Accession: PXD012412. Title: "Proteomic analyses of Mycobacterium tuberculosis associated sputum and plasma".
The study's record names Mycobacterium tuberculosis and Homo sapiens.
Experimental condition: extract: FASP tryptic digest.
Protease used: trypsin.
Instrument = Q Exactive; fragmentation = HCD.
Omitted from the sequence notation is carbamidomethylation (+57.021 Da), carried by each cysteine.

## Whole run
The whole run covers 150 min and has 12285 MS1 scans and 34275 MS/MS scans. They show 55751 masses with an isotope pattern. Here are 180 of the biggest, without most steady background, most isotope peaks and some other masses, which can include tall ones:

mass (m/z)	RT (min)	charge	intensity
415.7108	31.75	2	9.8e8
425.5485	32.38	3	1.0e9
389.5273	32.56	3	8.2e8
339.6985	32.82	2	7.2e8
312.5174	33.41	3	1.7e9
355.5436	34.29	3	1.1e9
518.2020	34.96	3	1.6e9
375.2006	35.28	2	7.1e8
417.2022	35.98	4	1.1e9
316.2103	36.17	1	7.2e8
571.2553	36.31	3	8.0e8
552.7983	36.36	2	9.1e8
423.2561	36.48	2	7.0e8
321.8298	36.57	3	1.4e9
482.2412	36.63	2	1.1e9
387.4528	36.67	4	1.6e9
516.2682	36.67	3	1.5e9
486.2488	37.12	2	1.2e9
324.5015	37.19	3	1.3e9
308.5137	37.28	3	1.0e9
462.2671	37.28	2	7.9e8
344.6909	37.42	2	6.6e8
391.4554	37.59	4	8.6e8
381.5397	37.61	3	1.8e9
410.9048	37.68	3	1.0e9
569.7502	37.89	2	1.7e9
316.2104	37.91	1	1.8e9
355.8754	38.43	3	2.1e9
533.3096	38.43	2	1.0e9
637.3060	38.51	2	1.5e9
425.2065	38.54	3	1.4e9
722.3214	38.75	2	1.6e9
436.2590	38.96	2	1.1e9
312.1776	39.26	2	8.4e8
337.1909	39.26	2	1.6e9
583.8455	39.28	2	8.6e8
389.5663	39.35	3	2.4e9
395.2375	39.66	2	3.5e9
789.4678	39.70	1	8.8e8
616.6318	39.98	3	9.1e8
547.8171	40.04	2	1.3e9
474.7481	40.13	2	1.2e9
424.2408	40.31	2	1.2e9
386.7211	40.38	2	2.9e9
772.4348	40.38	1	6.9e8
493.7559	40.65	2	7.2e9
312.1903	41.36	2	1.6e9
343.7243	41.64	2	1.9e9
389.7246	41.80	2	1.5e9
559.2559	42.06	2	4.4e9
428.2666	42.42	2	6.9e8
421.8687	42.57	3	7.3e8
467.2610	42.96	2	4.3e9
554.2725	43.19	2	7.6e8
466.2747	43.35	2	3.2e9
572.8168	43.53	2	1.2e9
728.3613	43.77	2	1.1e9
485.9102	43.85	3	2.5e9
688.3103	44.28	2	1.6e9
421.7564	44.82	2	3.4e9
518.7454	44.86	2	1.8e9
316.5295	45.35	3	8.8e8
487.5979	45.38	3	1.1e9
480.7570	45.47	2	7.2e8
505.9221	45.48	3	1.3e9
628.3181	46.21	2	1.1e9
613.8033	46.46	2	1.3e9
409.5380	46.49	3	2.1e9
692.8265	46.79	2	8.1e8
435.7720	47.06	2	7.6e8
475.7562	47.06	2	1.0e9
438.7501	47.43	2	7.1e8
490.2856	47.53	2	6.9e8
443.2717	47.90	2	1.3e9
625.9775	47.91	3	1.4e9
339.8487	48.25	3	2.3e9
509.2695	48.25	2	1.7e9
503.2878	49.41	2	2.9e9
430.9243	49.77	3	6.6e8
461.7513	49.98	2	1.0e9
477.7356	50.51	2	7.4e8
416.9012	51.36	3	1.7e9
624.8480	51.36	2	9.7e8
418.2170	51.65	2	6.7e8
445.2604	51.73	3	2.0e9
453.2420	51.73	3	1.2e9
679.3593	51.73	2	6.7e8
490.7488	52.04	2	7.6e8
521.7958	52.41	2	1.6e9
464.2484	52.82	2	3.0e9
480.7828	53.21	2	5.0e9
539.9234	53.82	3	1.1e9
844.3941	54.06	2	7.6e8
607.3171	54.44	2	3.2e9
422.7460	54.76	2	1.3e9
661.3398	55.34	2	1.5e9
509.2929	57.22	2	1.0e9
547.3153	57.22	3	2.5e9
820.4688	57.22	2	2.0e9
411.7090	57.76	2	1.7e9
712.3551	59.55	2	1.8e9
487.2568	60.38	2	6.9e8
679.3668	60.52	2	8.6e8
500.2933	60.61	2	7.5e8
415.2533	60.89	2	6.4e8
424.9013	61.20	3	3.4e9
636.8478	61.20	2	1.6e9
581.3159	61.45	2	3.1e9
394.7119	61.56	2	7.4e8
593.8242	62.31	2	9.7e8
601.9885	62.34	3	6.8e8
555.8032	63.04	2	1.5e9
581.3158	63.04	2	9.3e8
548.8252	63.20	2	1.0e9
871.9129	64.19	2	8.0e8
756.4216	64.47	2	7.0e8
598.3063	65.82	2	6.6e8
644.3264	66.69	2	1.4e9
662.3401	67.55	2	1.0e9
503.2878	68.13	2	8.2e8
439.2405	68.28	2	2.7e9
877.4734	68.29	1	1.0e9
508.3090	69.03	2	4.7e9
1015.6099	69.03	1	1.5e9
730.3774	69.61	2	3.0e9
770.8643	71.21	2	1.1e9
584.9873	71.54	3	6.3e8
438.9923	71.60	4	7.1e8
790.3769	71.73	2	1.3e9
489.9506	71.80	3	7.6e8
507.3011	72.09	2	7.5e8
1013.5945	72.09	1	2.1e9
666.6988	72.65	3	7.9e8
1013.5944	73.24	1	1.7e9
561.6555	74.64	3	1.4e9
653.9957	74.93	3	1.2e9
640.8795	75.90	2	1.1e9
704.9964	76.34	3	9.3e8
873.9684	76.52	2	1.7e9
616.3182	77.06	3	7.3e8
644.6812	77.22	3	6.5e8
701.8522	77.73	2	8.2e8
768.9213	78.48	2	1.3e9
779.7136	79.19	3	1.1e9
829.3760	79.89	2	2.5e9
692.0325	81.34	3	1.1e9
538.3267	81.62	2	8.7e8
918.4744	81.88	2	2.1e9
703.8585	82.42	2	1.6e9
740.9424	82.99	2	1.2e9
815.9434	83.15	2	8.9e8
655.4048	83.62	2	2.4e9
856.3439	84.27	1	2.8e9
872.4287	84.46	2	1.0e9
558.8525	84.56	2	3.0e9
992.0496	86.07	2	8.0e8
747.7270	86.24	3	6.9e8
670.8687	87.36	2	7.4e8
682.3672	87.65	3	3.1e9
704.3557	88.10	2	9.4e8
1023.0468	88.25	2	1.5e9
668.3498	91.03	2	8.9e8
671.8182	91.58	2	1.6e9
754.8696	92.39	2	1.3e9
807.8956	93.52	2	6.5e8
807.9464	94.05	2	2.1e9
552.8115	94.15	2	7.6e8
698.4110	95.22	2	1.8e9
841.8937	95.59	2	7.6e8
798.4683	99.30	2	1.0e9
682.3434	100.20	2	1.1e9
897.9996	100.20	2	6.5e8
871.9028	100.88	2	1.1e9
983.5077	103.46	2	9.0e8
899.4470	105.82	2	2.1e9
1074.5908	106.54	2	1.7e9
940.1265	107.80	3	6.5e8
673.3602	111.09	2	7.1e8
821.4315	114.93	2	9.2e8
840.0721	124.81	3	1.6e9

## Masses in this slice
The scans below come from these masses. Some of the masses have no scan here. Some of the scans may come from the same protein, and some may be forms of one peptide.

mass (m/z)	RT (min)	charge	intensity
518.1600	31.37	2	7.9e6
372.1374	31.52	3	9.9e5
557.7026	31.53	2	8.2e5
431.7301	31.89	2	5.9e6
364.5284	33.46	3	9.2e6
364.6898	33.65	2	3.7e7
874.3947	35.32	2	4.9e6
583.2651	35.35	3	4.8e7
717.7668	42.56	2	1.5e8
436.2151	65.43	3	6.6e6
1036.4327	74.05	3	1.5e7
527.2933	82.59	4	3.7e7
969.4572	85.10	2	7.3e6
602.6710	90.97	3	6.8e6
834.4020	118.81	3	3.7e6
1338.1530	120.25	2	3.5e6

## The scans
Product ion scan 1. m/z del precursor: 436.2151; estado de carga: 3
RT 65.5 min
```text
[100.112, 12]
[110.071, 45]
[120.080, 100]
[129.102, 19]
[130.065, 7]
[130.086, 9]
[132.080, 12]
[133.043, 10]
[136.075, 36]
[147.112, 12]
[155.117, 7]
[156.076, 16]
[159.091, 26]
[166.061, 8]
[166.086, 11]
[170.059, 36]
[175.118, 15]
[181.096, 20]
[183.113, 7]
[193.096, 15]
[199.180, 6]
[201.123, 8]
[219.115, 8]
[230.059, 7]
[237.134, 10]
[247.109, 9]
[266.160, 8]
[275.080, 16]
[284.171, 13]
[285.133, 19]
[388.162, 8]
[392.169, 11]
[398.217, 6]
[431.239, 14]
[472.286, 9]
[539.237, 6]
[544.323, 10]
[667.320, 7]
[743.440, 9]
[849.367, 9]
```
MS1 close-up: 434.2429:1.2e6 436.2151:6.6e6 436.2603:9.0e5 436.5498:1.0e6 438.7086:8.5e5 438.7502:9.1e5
Annotated peaks: 147.112 y1, 284.171 y2, 431.239 y3, 544.323 y4, 275.080 b2, 388.162 b3, 129.102 y1-H2O, 130.086 y1-NH3, 266.160 y2-H2O, 133.043 a1, 398.217 IFH internal, 110.071 immonium H, 120.080 immonium F
Sequence: CNINNFIFHK
Certainty: almost certain
Source protein: Protein kinase C delta type (PRKCD, Q05655)

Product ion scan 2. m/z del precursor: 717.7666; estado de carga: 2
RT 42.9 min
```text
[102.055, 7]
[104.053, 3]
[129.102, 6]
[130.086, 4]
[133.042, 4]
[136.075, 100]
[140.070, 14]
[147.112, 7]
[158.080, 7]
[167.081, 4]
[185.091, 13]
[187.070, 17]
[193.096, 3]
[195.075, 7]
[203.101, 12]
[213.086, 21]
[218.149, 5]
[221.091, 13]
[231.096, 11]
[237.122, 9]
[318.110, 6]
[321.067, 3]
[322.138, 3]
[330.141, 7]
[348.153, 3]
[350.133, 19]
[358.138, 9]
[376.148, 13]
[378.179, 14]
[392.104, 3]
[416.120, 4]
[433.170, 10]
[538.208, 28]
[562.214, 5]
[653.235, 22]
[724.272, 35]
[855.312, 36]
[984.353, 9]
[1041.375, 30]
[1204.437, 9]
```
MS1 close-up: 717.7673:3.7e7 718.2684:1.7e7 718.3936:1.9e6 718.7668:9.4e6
Annotated peaks: 147.112 y1, 218.149 y2, 378.179 y3, 538.208 y4, 653.235 y5, 724.272 y6, 855.312 y7, 984.353 y8, 1041.375 y9, 1204.437 y10, 231.096 b2, 129.102 y1-H2O, 130.086 y1-NH3, 213.086 b2-H2O, 376.148 b3-H2O, 433.170 b4-H2O, 562.214 b5-H2O, 102.055 a1, 203.101 a2, 187.070 GE internal, 193.096 YG-CO internal, 221.091 YG internal, 318.110 GEM internal, 321.067 CC internal, 322.138 TYG internal, 350.133 YGE internal, 392.104 CCA internal, 104.053 immonium M, 133.042 immonium C(cam), 136.075 immonium Y
Sequence: ETYGEMADCCAK
Certainty: almost certain
Source protein: Albumin (ALB, P02768)

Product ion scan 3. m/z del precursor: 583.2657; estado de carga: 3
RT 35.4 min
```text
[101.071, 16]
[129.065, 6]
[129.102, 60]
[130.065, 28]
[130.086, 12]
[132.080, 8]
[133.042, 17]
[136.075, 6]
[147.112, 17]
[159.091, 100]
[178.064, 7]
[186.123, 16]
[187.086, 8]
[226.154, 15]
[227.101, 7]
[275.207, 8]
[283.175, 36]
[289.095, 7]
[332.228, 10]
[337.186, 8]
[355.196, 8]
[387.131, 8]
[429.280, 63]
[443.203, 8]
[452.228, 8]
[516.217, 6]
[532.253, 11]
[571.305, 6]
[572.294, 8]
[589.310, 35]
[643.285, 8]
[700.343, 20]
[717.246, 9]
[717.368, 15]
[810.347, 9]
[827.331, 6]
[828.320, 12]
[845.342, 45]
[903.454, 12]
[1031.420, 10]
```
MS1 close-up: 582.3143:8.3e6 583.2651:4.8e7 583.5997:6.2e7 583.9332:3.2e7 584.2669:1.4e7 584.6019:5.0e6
Annotated peaks: 147.112 y1, 275.207 y2, 332.228 y3, 429.280 y4, 589.310 y5, 717.368 y6, 903.454 y7, 452.228 y7^2+, 810.347 y13^2+, 226.154 b2, 355.196 b3, 643.285 b5, 845.342 b7, 1031.420 b8, 516.217 b8^2+, 129.102 y1-H2O, 130.086 y1-NH3, 700.343 y6-NH3, 337.186 b3-H2O, 827.331 b7-H2O, 828.320 b7-NH3, 186.123 GK internal, 227.101 PE internal, 283.175 PGK internal, 289.095 CQ internal, 387.131 PEC internal, 443.203 CPGK internal, 717.246 PECQSD internal, 101.071 immonium Q, 133.042 immonium C(cam), 159.091 immonium W
Sequence: KPECQSDWQCPGKK
Certainty: almost certain
Source protein: Antileukoproteinase (SLPI, P03973)

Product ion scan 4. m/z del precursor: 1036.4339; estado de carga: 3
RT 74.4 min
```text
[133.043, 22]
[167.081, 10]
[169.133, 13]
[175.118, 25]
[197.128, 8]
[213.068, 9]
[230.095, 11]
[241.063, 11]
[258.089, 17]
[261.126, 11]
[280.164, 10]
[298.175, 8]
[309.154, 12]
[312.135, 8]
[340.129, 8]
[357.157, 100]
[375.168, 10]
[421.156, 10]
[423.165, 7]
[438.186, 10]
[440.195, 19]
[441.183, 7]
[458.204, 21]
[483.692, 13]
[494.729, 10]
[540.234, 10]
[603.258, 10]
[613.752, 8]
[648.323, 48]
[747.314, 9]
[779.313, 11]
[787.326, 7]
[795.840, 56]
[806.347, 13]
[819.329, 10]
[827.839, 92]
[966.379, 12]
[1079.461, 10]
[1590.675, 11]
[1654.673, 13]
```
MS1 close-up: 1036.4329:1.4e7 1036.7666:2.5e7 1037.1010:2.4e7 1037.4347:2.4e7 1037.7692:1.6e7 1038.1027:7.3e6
Annotated peaks: 175.118 y1, 648.323 y5, 779.313 y12^2+, 1654.673 y13, 827.839 y13^2+, 258.089 b2, 357.157 b3, 458.204 b4, 806.347 b7, 966.379 b8, 1079.461 b9, 747.314 y12-CH4SO^2+, 1590.675 y13-CH4SO, 795.840 y13-CH4SO^2+, 819.329 y13-NH3^2+, 440.195 b4-H2O, 603.258 b5-H2O, 133.043 a1, 230.095 a2, 169.133 PV-CO internal, 197.128 PV internal, 261.126 LM[Oxidation] internal, 280.164 PVT-H2O internal, 298.175 PVT internal, 309.154 NPP internal, 375.168 M[Oxidation]LN internal, 421.156 CLM[Oxidation] internal
Sequence: CPVTYGQCLM[Oxidation]LNPPNFCEM[Oxidation]DGQCKR
Certainty: highly likely
Source protein: Antileukoproteinase (SLPI, P03973)

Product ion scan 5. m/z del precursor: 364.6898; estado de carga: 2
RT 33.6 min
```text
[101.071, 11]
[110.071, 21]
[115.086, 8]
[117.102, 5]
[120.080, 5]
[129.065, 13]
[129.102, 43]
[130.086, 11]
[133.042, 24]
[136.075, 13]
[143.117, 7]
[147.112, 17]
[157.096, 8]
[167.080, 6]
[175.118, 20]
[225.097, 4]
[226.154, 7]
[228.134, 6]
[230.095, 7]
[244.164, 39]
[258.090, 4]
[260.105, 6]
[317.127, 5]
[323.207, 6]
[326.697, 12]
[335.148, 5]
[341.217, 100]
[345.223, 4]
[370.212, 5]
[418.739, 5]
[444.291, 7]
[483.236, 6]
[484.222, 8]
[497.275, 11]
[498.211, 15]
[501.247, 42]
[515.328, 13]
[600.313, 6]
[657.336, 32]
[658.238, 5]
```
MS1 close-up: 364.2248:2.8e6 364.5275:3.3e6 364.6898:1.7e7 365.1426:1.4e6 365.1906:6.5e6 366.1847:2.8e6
Annotated peaks: 147.112 y1, 244.164 y2, 341.217 y3, 501.247 y4, 600.313 y5, 657.336 y6, 129.065 b2, 228.134 b3, 129.102 y1-H2O, 130.086 y1-NH3, 226.154 y2-H2O, 323.207 y3-H2O, 483.236 y4-H2O, 484.222 y4-NH3, 101.071 a2, 157.096 GV internal, 230.095 CP-CO internal, 258.090 CP internal, 260.105 VC internal, 317.127 GVC internal, 133.042 immonium C(cam)
Sequence: AGVCPPK
Certainty: almost certain
Source protein: Antileukoproteinase (SLPI, P03973)

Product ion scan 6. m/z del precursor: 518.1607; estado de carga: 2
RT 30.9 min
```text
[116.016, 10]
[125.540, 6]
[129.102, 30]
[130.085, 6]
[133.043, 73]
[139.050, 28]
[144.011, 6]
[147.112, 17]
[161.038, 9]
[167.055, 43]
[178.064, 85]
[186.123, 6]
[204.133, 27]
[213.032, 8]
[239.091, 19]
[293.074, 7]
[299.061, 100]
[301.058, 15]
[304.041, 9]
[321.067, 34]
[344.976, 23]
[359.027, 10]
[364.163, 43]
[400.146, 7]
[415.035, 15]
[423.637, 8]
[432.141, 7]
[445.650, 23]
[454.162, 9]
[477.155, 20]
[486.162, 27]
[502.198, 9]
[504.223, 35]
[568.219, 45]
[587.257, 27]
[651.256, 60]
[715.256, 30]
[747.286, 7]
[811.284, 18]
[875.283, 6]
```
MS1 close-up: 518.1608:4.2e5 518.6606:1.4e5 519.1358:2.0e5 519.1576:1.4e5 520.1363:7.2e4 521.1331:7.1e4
Annotated peaks: 147.112 y1, 204.133 y2, 364.163 y3, 568.219 y5, 715.256 y6, 875.283 y7, 321.067 b2, 129.102 y1-H2O, 130.085 y1-NH3, 186.123 y2-H2O, 504.223 y5-CH4SO, 651.256 y6-CH4SO, 811.284 y7-CH4SO, 133.043 a1, 293.074 a2, 486.162 prec-CH4SO^2+
Sequence: CCM[Oxidation]GM[Oxidation]CGK
Certainty: almost certain
Source protein: Antileukoproteinase (SLPI, P03973)

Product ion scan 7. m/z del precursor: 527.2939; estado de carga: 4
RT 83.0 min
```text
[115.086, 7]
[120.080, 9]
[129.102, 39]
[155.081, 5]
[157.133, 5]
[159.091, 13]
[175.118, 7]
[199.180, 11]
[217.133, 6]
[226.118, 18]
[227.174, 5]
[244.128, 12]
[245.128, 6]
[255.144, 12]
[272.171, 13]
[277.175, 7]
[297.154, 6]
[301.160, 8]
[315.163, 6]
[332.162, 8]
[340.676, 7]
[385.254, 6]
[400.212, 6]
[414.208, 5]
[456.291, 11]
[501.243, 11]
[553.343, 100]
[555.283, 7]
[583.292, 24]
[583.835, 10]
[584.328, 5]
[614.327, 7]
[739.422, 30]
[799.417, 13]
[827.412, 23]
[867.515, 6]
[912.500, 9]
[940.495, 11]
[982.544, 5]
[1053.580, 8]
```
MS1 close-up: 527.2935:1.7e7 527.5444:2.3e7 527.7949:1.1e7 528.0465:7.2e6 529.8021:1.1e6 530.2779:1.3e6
Annotated peaks: 175.118 y1, 272.171 y2, 385.254 y3, 456.291 y4, 553.343 y5, 277.175 y5^2+, 739.422 y6, 867.515 y7, 982.544 y8, 583.835 y10^2+, 301.160 b3, 583.292 b6, 340.676 b7^2+, 827.412 b8, 414.208 b8^2+, 940.495 b9, 1053.580 b10, 255.144 y2-NH3, 332.162 b7-NH3^2+, 799.417 a8, 912.500 a9, 155.081 GP internal, 199.180 LI-CO internal, 217.133 PF-CO internal, 226.118 PQ internal, 227.174 LI internal, 244.128 DK internal, 245.128 PF internal, 315.163 ADK internal, 501.243 ADKW internal, 120.080 immonium F, 159.091 immonium W
Sequence: GSRPQGPFLIADKWPALPR
Certainty: almost certain
Source protein: Matrix metalloproteinase-9 (MMP9, P14780)

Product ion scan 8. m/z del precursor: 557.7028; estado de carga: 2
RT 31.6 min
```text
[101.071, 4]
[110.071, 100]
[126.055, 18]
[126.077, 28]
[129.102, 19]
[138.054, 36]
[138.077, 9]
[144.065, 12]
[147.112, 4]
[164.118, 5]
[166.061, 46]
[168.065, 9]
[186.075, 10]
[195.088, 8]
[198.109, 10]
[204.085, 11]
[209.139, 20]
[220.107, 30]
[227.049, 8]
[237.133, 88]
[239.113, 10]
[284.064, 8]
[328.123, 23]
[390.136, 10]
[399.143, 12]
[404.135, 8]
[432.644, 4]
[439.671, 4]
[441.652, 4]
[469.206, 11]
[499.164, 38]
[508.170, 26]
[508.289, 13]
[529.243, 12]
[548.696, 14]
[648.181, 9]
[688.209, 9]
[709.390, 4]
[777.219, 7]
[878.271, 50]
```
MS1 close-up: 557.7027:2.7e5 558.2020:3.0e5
Annotated peaks: 328.123 y3, 648.181 y5, 777.219 y6, 878.271 y7, 508.170 y8^2+, 237.133 b2, 499.164 y8-H2O^2+, 209.139 a2, 548.696 prec-H2O^2+, 195.088 HG internal, 239.113 HT internal, 110.071 immonium H
Sequence: VHTECCHGD
Certainty: almost certain
Source protein: Albumin (ALB, P02768)

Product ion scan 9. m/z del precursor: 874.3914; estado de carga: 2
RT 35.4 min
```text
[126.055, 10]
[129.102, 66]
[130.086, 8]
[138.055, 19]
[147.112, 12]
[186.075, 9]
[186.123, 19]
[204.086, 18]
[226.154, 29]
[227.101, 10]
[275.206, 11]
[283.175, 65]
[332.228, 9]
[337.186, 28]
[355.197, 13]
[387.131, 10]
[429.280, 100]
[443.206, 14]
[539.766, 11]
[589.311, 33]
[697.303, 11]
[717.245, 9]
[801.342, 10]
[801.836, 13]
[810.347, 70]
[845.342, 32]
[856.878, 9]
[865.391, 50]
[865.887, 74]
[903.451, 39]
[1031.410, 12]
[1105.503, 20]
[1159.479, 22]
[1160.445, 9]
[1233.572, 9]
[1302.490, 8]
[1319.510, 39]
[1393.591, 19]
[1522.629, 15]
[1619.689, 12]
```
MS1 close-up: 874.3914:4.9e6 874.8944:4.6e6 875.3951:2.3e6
The same neutral mass as scan 3, in a different charge state and at about the same time. Shared peaks include that scan's b7, y1, y2, y3, y4, y5, y7 and y13^2+.
Annotated peaks: 147.112 y1, 275.206 y2, 332.228 y3, 429.280 y4, 589.311 y5, 903.451 y7, 1105.503 y9, 1233.572 y10, 1393.591 y11, 697.303 y11^2+, 1522.629 y12, 1619.689 y13, 810.347 y13^2+, 226.154 b2, 355.197 b3, 845.342 b7, 1159.479 b9, 1319.510 b10, 801.342 b13^2+, 129.102 y1-H2O, 130.086 y1-NH3, 801.836 y13-NH3^2+, 337.186 b3-H2O, 1302.490 b10-NH3, 865.391 prec-H2O^2+, 865.887 prec-NH3^2+, 186.123 GK internal, 227.101 PE internal, 283.175 PGK internal, 387.131 PEC internal, 443.206 CPGK internal, 717.245 PECQSD internal
Sequence: KPECQSDWQCPGKK
Certainty: almost certain
Source protein: Antileukoproteinase (SLPI, P03973)

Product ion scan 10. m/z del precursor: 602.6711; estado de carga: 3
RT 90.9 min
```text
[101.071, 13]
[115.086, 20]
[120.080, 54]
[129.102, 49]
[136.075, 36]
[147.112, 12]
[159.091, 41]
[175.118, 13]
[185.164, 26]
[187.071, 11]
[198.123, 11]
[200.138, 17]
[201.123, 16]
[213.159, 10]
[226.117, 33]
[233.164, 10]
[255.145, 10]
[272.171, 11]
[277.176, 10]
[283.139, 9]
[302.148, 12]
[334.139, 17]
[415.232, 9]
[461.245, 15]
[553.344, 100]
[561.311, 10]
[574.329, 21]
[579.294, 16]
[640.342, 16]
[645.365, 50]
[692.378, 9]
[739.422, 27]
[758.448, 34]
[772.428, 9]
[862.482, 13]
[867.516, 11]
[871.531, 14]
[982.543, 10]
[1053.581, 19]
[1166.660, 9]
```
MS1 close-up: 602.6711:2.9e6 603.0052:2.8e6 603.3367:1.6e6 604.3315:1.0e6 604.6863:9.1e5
Against scan 7, this peptide measures about 300.16 Da lighter. The peaks in common include that scan's y1, y2, y5, y5^2+, y6, y7 and y8. Moved by the same mass: that scan's b6 to 283.139 (b3 here), b9 to 640.342 (b6 here).
Annotated peaks: 175.118 y1, 272.171 y2, 553.344 y5, 277.176 y5^2+, 739.422 y6, 867.516 y7, 982.543 y8, 1053.581 y9, 1166.660 y10, 226.117 b2, 283.139 b3, 640.342 b6, 198.123 a2, 255.145 a3, 187.071 AD internal, 302.148 GPF internal, 415.232 GPFL internal, 101.071 immonium Q, 120.080 immonium F, 159.091 immonium W
Sequence: PQGPFLIADKWPALPR
Certainty: almost certain
Source protein: Matrix metalloproteinase-9 (MMP9, P14780)

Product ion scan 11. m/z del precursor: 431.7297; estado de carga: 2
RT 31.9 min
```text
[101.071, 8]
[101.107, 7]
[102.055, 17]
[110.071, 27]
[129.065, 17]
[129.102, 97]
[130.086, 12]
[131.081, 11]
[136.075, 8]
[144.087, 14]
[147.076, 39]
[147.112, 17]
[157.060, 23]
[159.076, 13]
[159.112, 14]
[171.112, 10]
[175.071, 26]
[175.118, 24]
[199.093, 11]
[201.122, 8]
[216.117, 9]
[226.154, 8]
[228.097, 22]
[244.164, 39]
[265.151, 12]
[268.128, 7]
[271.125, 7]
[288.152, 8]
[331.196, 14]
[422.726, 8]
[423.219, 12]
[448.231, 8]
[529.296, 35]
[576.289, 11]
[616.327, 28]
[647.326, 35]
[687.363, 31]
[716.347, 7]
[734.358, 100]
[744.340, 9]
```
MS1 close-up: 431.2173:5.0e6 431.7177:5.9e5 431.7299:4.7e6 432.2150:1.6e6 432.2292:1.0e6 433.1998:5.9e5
Annotated peaks: 175.118 y1, 448.231 y3, 576.289 y4, 647.326 y5, 734.358 y6, 716.347 y6-H2O, 101.107 a1, 422.726 prec-H2O^2+, 423.219 prec-NH3^2+, 101.071 immonium Q
Sequence: KSAQCLR
Certainty: almost certain
Source protein: Antileukoproteinase (SLPI, P03973)

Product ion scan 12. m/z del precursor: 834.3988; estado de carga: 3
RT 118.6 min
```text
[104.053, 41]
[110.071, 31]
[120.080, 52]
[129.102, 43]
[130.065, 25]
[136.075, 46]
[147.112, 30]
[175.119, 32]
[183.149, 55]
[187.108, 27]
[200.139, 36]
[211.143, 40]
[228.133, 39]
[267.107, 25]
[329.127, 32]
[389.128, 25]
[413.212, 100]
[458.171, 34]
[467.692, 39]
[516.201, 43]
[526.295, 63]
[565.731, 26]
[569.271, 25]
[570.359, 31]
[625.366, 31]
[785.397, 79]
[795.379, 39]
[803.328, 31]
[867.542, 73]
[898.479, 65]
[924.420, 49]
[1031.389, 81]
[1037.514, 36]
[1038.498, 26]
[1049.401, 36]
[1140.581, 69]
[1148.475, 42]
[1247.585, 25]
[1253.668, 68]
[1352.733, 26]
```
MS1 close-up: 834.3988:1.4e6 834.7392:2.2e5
Annotated peaks: no assignments
Sequence: unknown

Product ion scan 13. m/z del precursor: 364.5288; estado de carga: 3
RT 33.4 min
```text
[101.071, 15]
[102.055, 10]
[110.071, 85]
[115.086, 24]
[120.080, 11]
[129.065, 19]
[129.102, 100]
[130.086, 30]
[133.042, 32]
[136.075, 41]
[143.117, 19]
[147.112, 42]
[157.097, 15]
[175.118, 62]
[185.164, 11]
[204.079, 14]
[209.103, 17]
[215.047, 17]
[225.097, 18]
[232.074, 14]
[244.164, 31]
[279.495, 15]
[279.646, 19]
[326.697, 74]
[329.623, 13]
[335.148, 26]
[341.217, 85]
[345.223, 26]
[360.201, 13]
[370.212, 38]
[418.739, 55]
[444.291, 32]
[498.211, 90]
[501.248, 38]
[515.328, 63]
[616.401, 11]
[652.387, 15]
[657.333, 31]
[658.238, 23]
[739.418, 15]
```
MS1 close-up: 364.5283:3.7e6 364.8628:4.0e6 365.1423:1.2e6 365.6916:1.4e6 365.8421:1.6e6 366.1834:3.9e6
Annotated peaks: 147.112 y1, 244.164 y2, 341.217 y3, 501.248 y4, 657.333 y6, 129.102 y1-H2O, 130.086 y1-NH3, 120.080 immonium F, 133.042 immonium C(cam)
Sequence: SFKAGVCPPK as its M+1 isotope
Certainty: almost certain
Source protein: Antileukoproteinase (SLPI, P03973)

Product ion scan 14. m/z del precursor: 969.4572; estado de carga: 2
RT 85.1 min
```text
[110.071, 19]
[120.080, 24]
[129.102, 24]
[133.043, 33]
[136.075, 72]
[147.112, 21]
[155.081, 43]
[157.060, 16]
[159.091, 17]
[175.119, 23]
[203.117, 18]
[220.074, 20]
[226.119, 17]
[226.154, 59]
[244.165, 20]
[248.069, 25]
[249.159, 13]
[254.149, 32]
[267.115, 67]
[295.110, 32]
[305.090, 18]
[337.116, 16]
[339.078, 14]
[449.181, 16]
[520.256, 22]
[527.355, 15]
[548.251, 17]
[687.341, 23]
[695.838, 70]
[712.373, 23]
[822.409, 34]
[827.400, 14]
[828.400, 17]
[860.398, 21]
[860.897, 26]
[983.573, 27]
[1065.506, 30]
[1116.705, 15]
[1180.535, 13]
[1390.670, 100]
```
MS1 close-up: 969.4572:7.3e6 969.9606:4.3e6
Annotated peaks: 175.119 y1, 712.373 y5, 827.400 y6, 1065.506 y8, 1180.535 y9, 1390.670 y11, 695.838 y11^2+, 822.409 y14^2+, 295.110 b2, 449.181 b4, 548.251 b5, 267.115 a2, 520.256 a5, 155.081 PG internal, 254.149 PGV internal, 110.071 immonium H, 120.080 immonium F, 136.075 immonium Y
Sequence: M[Oxidation]FPGVPLDTHDVFQYR
Certainty: almost certain
Source protein: Matrix metalloproteinase-9 (MMP9, P14780)

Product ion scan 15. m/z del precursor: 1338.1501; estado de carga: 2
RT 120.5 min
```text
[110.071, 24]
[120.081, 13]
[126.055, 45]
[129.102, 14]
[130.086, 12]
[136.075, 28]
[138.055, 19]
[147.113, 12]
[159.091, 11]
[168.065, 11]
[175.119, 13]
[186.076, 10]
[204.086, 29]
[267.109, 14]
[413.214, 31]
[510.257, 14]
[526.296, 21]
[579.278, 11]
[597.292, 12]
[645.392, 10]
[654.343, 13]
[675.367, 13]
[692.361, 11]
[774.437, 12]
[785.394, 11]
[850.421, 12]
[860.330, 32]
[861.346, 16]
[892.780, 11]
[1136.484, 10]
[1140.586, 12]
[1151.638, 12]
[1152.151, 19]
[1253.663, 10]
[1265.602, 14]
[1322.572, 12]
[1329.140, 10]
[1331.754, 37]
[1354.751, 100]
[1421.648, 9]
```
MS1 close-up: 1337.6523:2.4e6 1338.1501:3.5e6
Annotated peaks: 147.113 y1, 413.214 y3, 526.296 y4, 785.394 y6, 1140.586 y9, 1253.663 y10, 860.330 b7, 1136.484 b9, 1322.572 b11, 1421.648 b12, 129.102 y1-H2O, 130.086 y1-NH3, 1329.140 prec-NH3^2+, 110.071 immonium H, 136.075 immonium Y
Sequence: RMPCAEDYLSVVLNQLCVLHEK as its M+1 isotope
Certainty: highly likely
Source protein: Albumin (ALB, P02768)

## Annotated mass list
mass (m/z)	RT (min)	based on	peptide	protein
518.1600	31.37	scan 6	CCM[Oxidation]GM[Oxidation]CGK	SLPI
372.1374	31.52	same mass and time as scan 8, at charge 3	VHTECCHGD	ALB
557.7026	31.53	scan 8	VHTECCHGD	ALB
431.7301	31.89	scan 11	KSAQCLR	SLPI
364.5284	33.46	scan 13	SFKAGVCPPK as its M+1 isotope	SLPI
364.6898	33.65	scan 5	AGVCPPK	SLPI
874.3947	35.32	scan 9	KPECQSDWQCPGKK	SLPI
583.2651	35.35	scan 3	KPECQSDWQCPGKK	SLPI
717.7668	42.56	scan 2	ETYGEMADCCAK	ALB
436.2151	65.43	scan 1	CNINNFIFHK	PRKCD
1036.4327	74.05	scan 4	CPVTYGQCLM[Oxidation]LNPPNFCEM[Oxidation]DGQCKR	SLPI
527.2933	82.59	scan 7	GSRPQGPFLIADKWPALPR	MMP9
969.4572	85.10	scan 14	M[Oxidation]FPGVPLDTHDVFQYR	MMP9
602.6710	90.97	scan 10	PQGPFLIADKWPALPR	MMP9
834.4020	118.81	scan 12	unassigned	-
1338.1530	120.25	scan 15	RMPCAEDYLSVVLNQLCVLHEK as its M+1 isotope	ALB

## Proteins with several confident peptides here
- Scans 2, 8 and 15: 3 peptides of Albumin (ALB, P02768). These scans cover residues 106-117, 265-273 and 469-490 of its 609 residues.
- Scans 3, 4, 5, 6, 9, 11 and 13: 6 peptides of Antileukoproteinase (SLPI, P03973). These scans cover residues 29-45, 48-61, 89-113 and 117-124 of its 132 residues.
- Scans 7, 10 and 14: 3 peptides of Matrix metalloproteinase-9 (MMP9, P14780). These scans cover residues 547-565 and 653-668 of its 707 residues.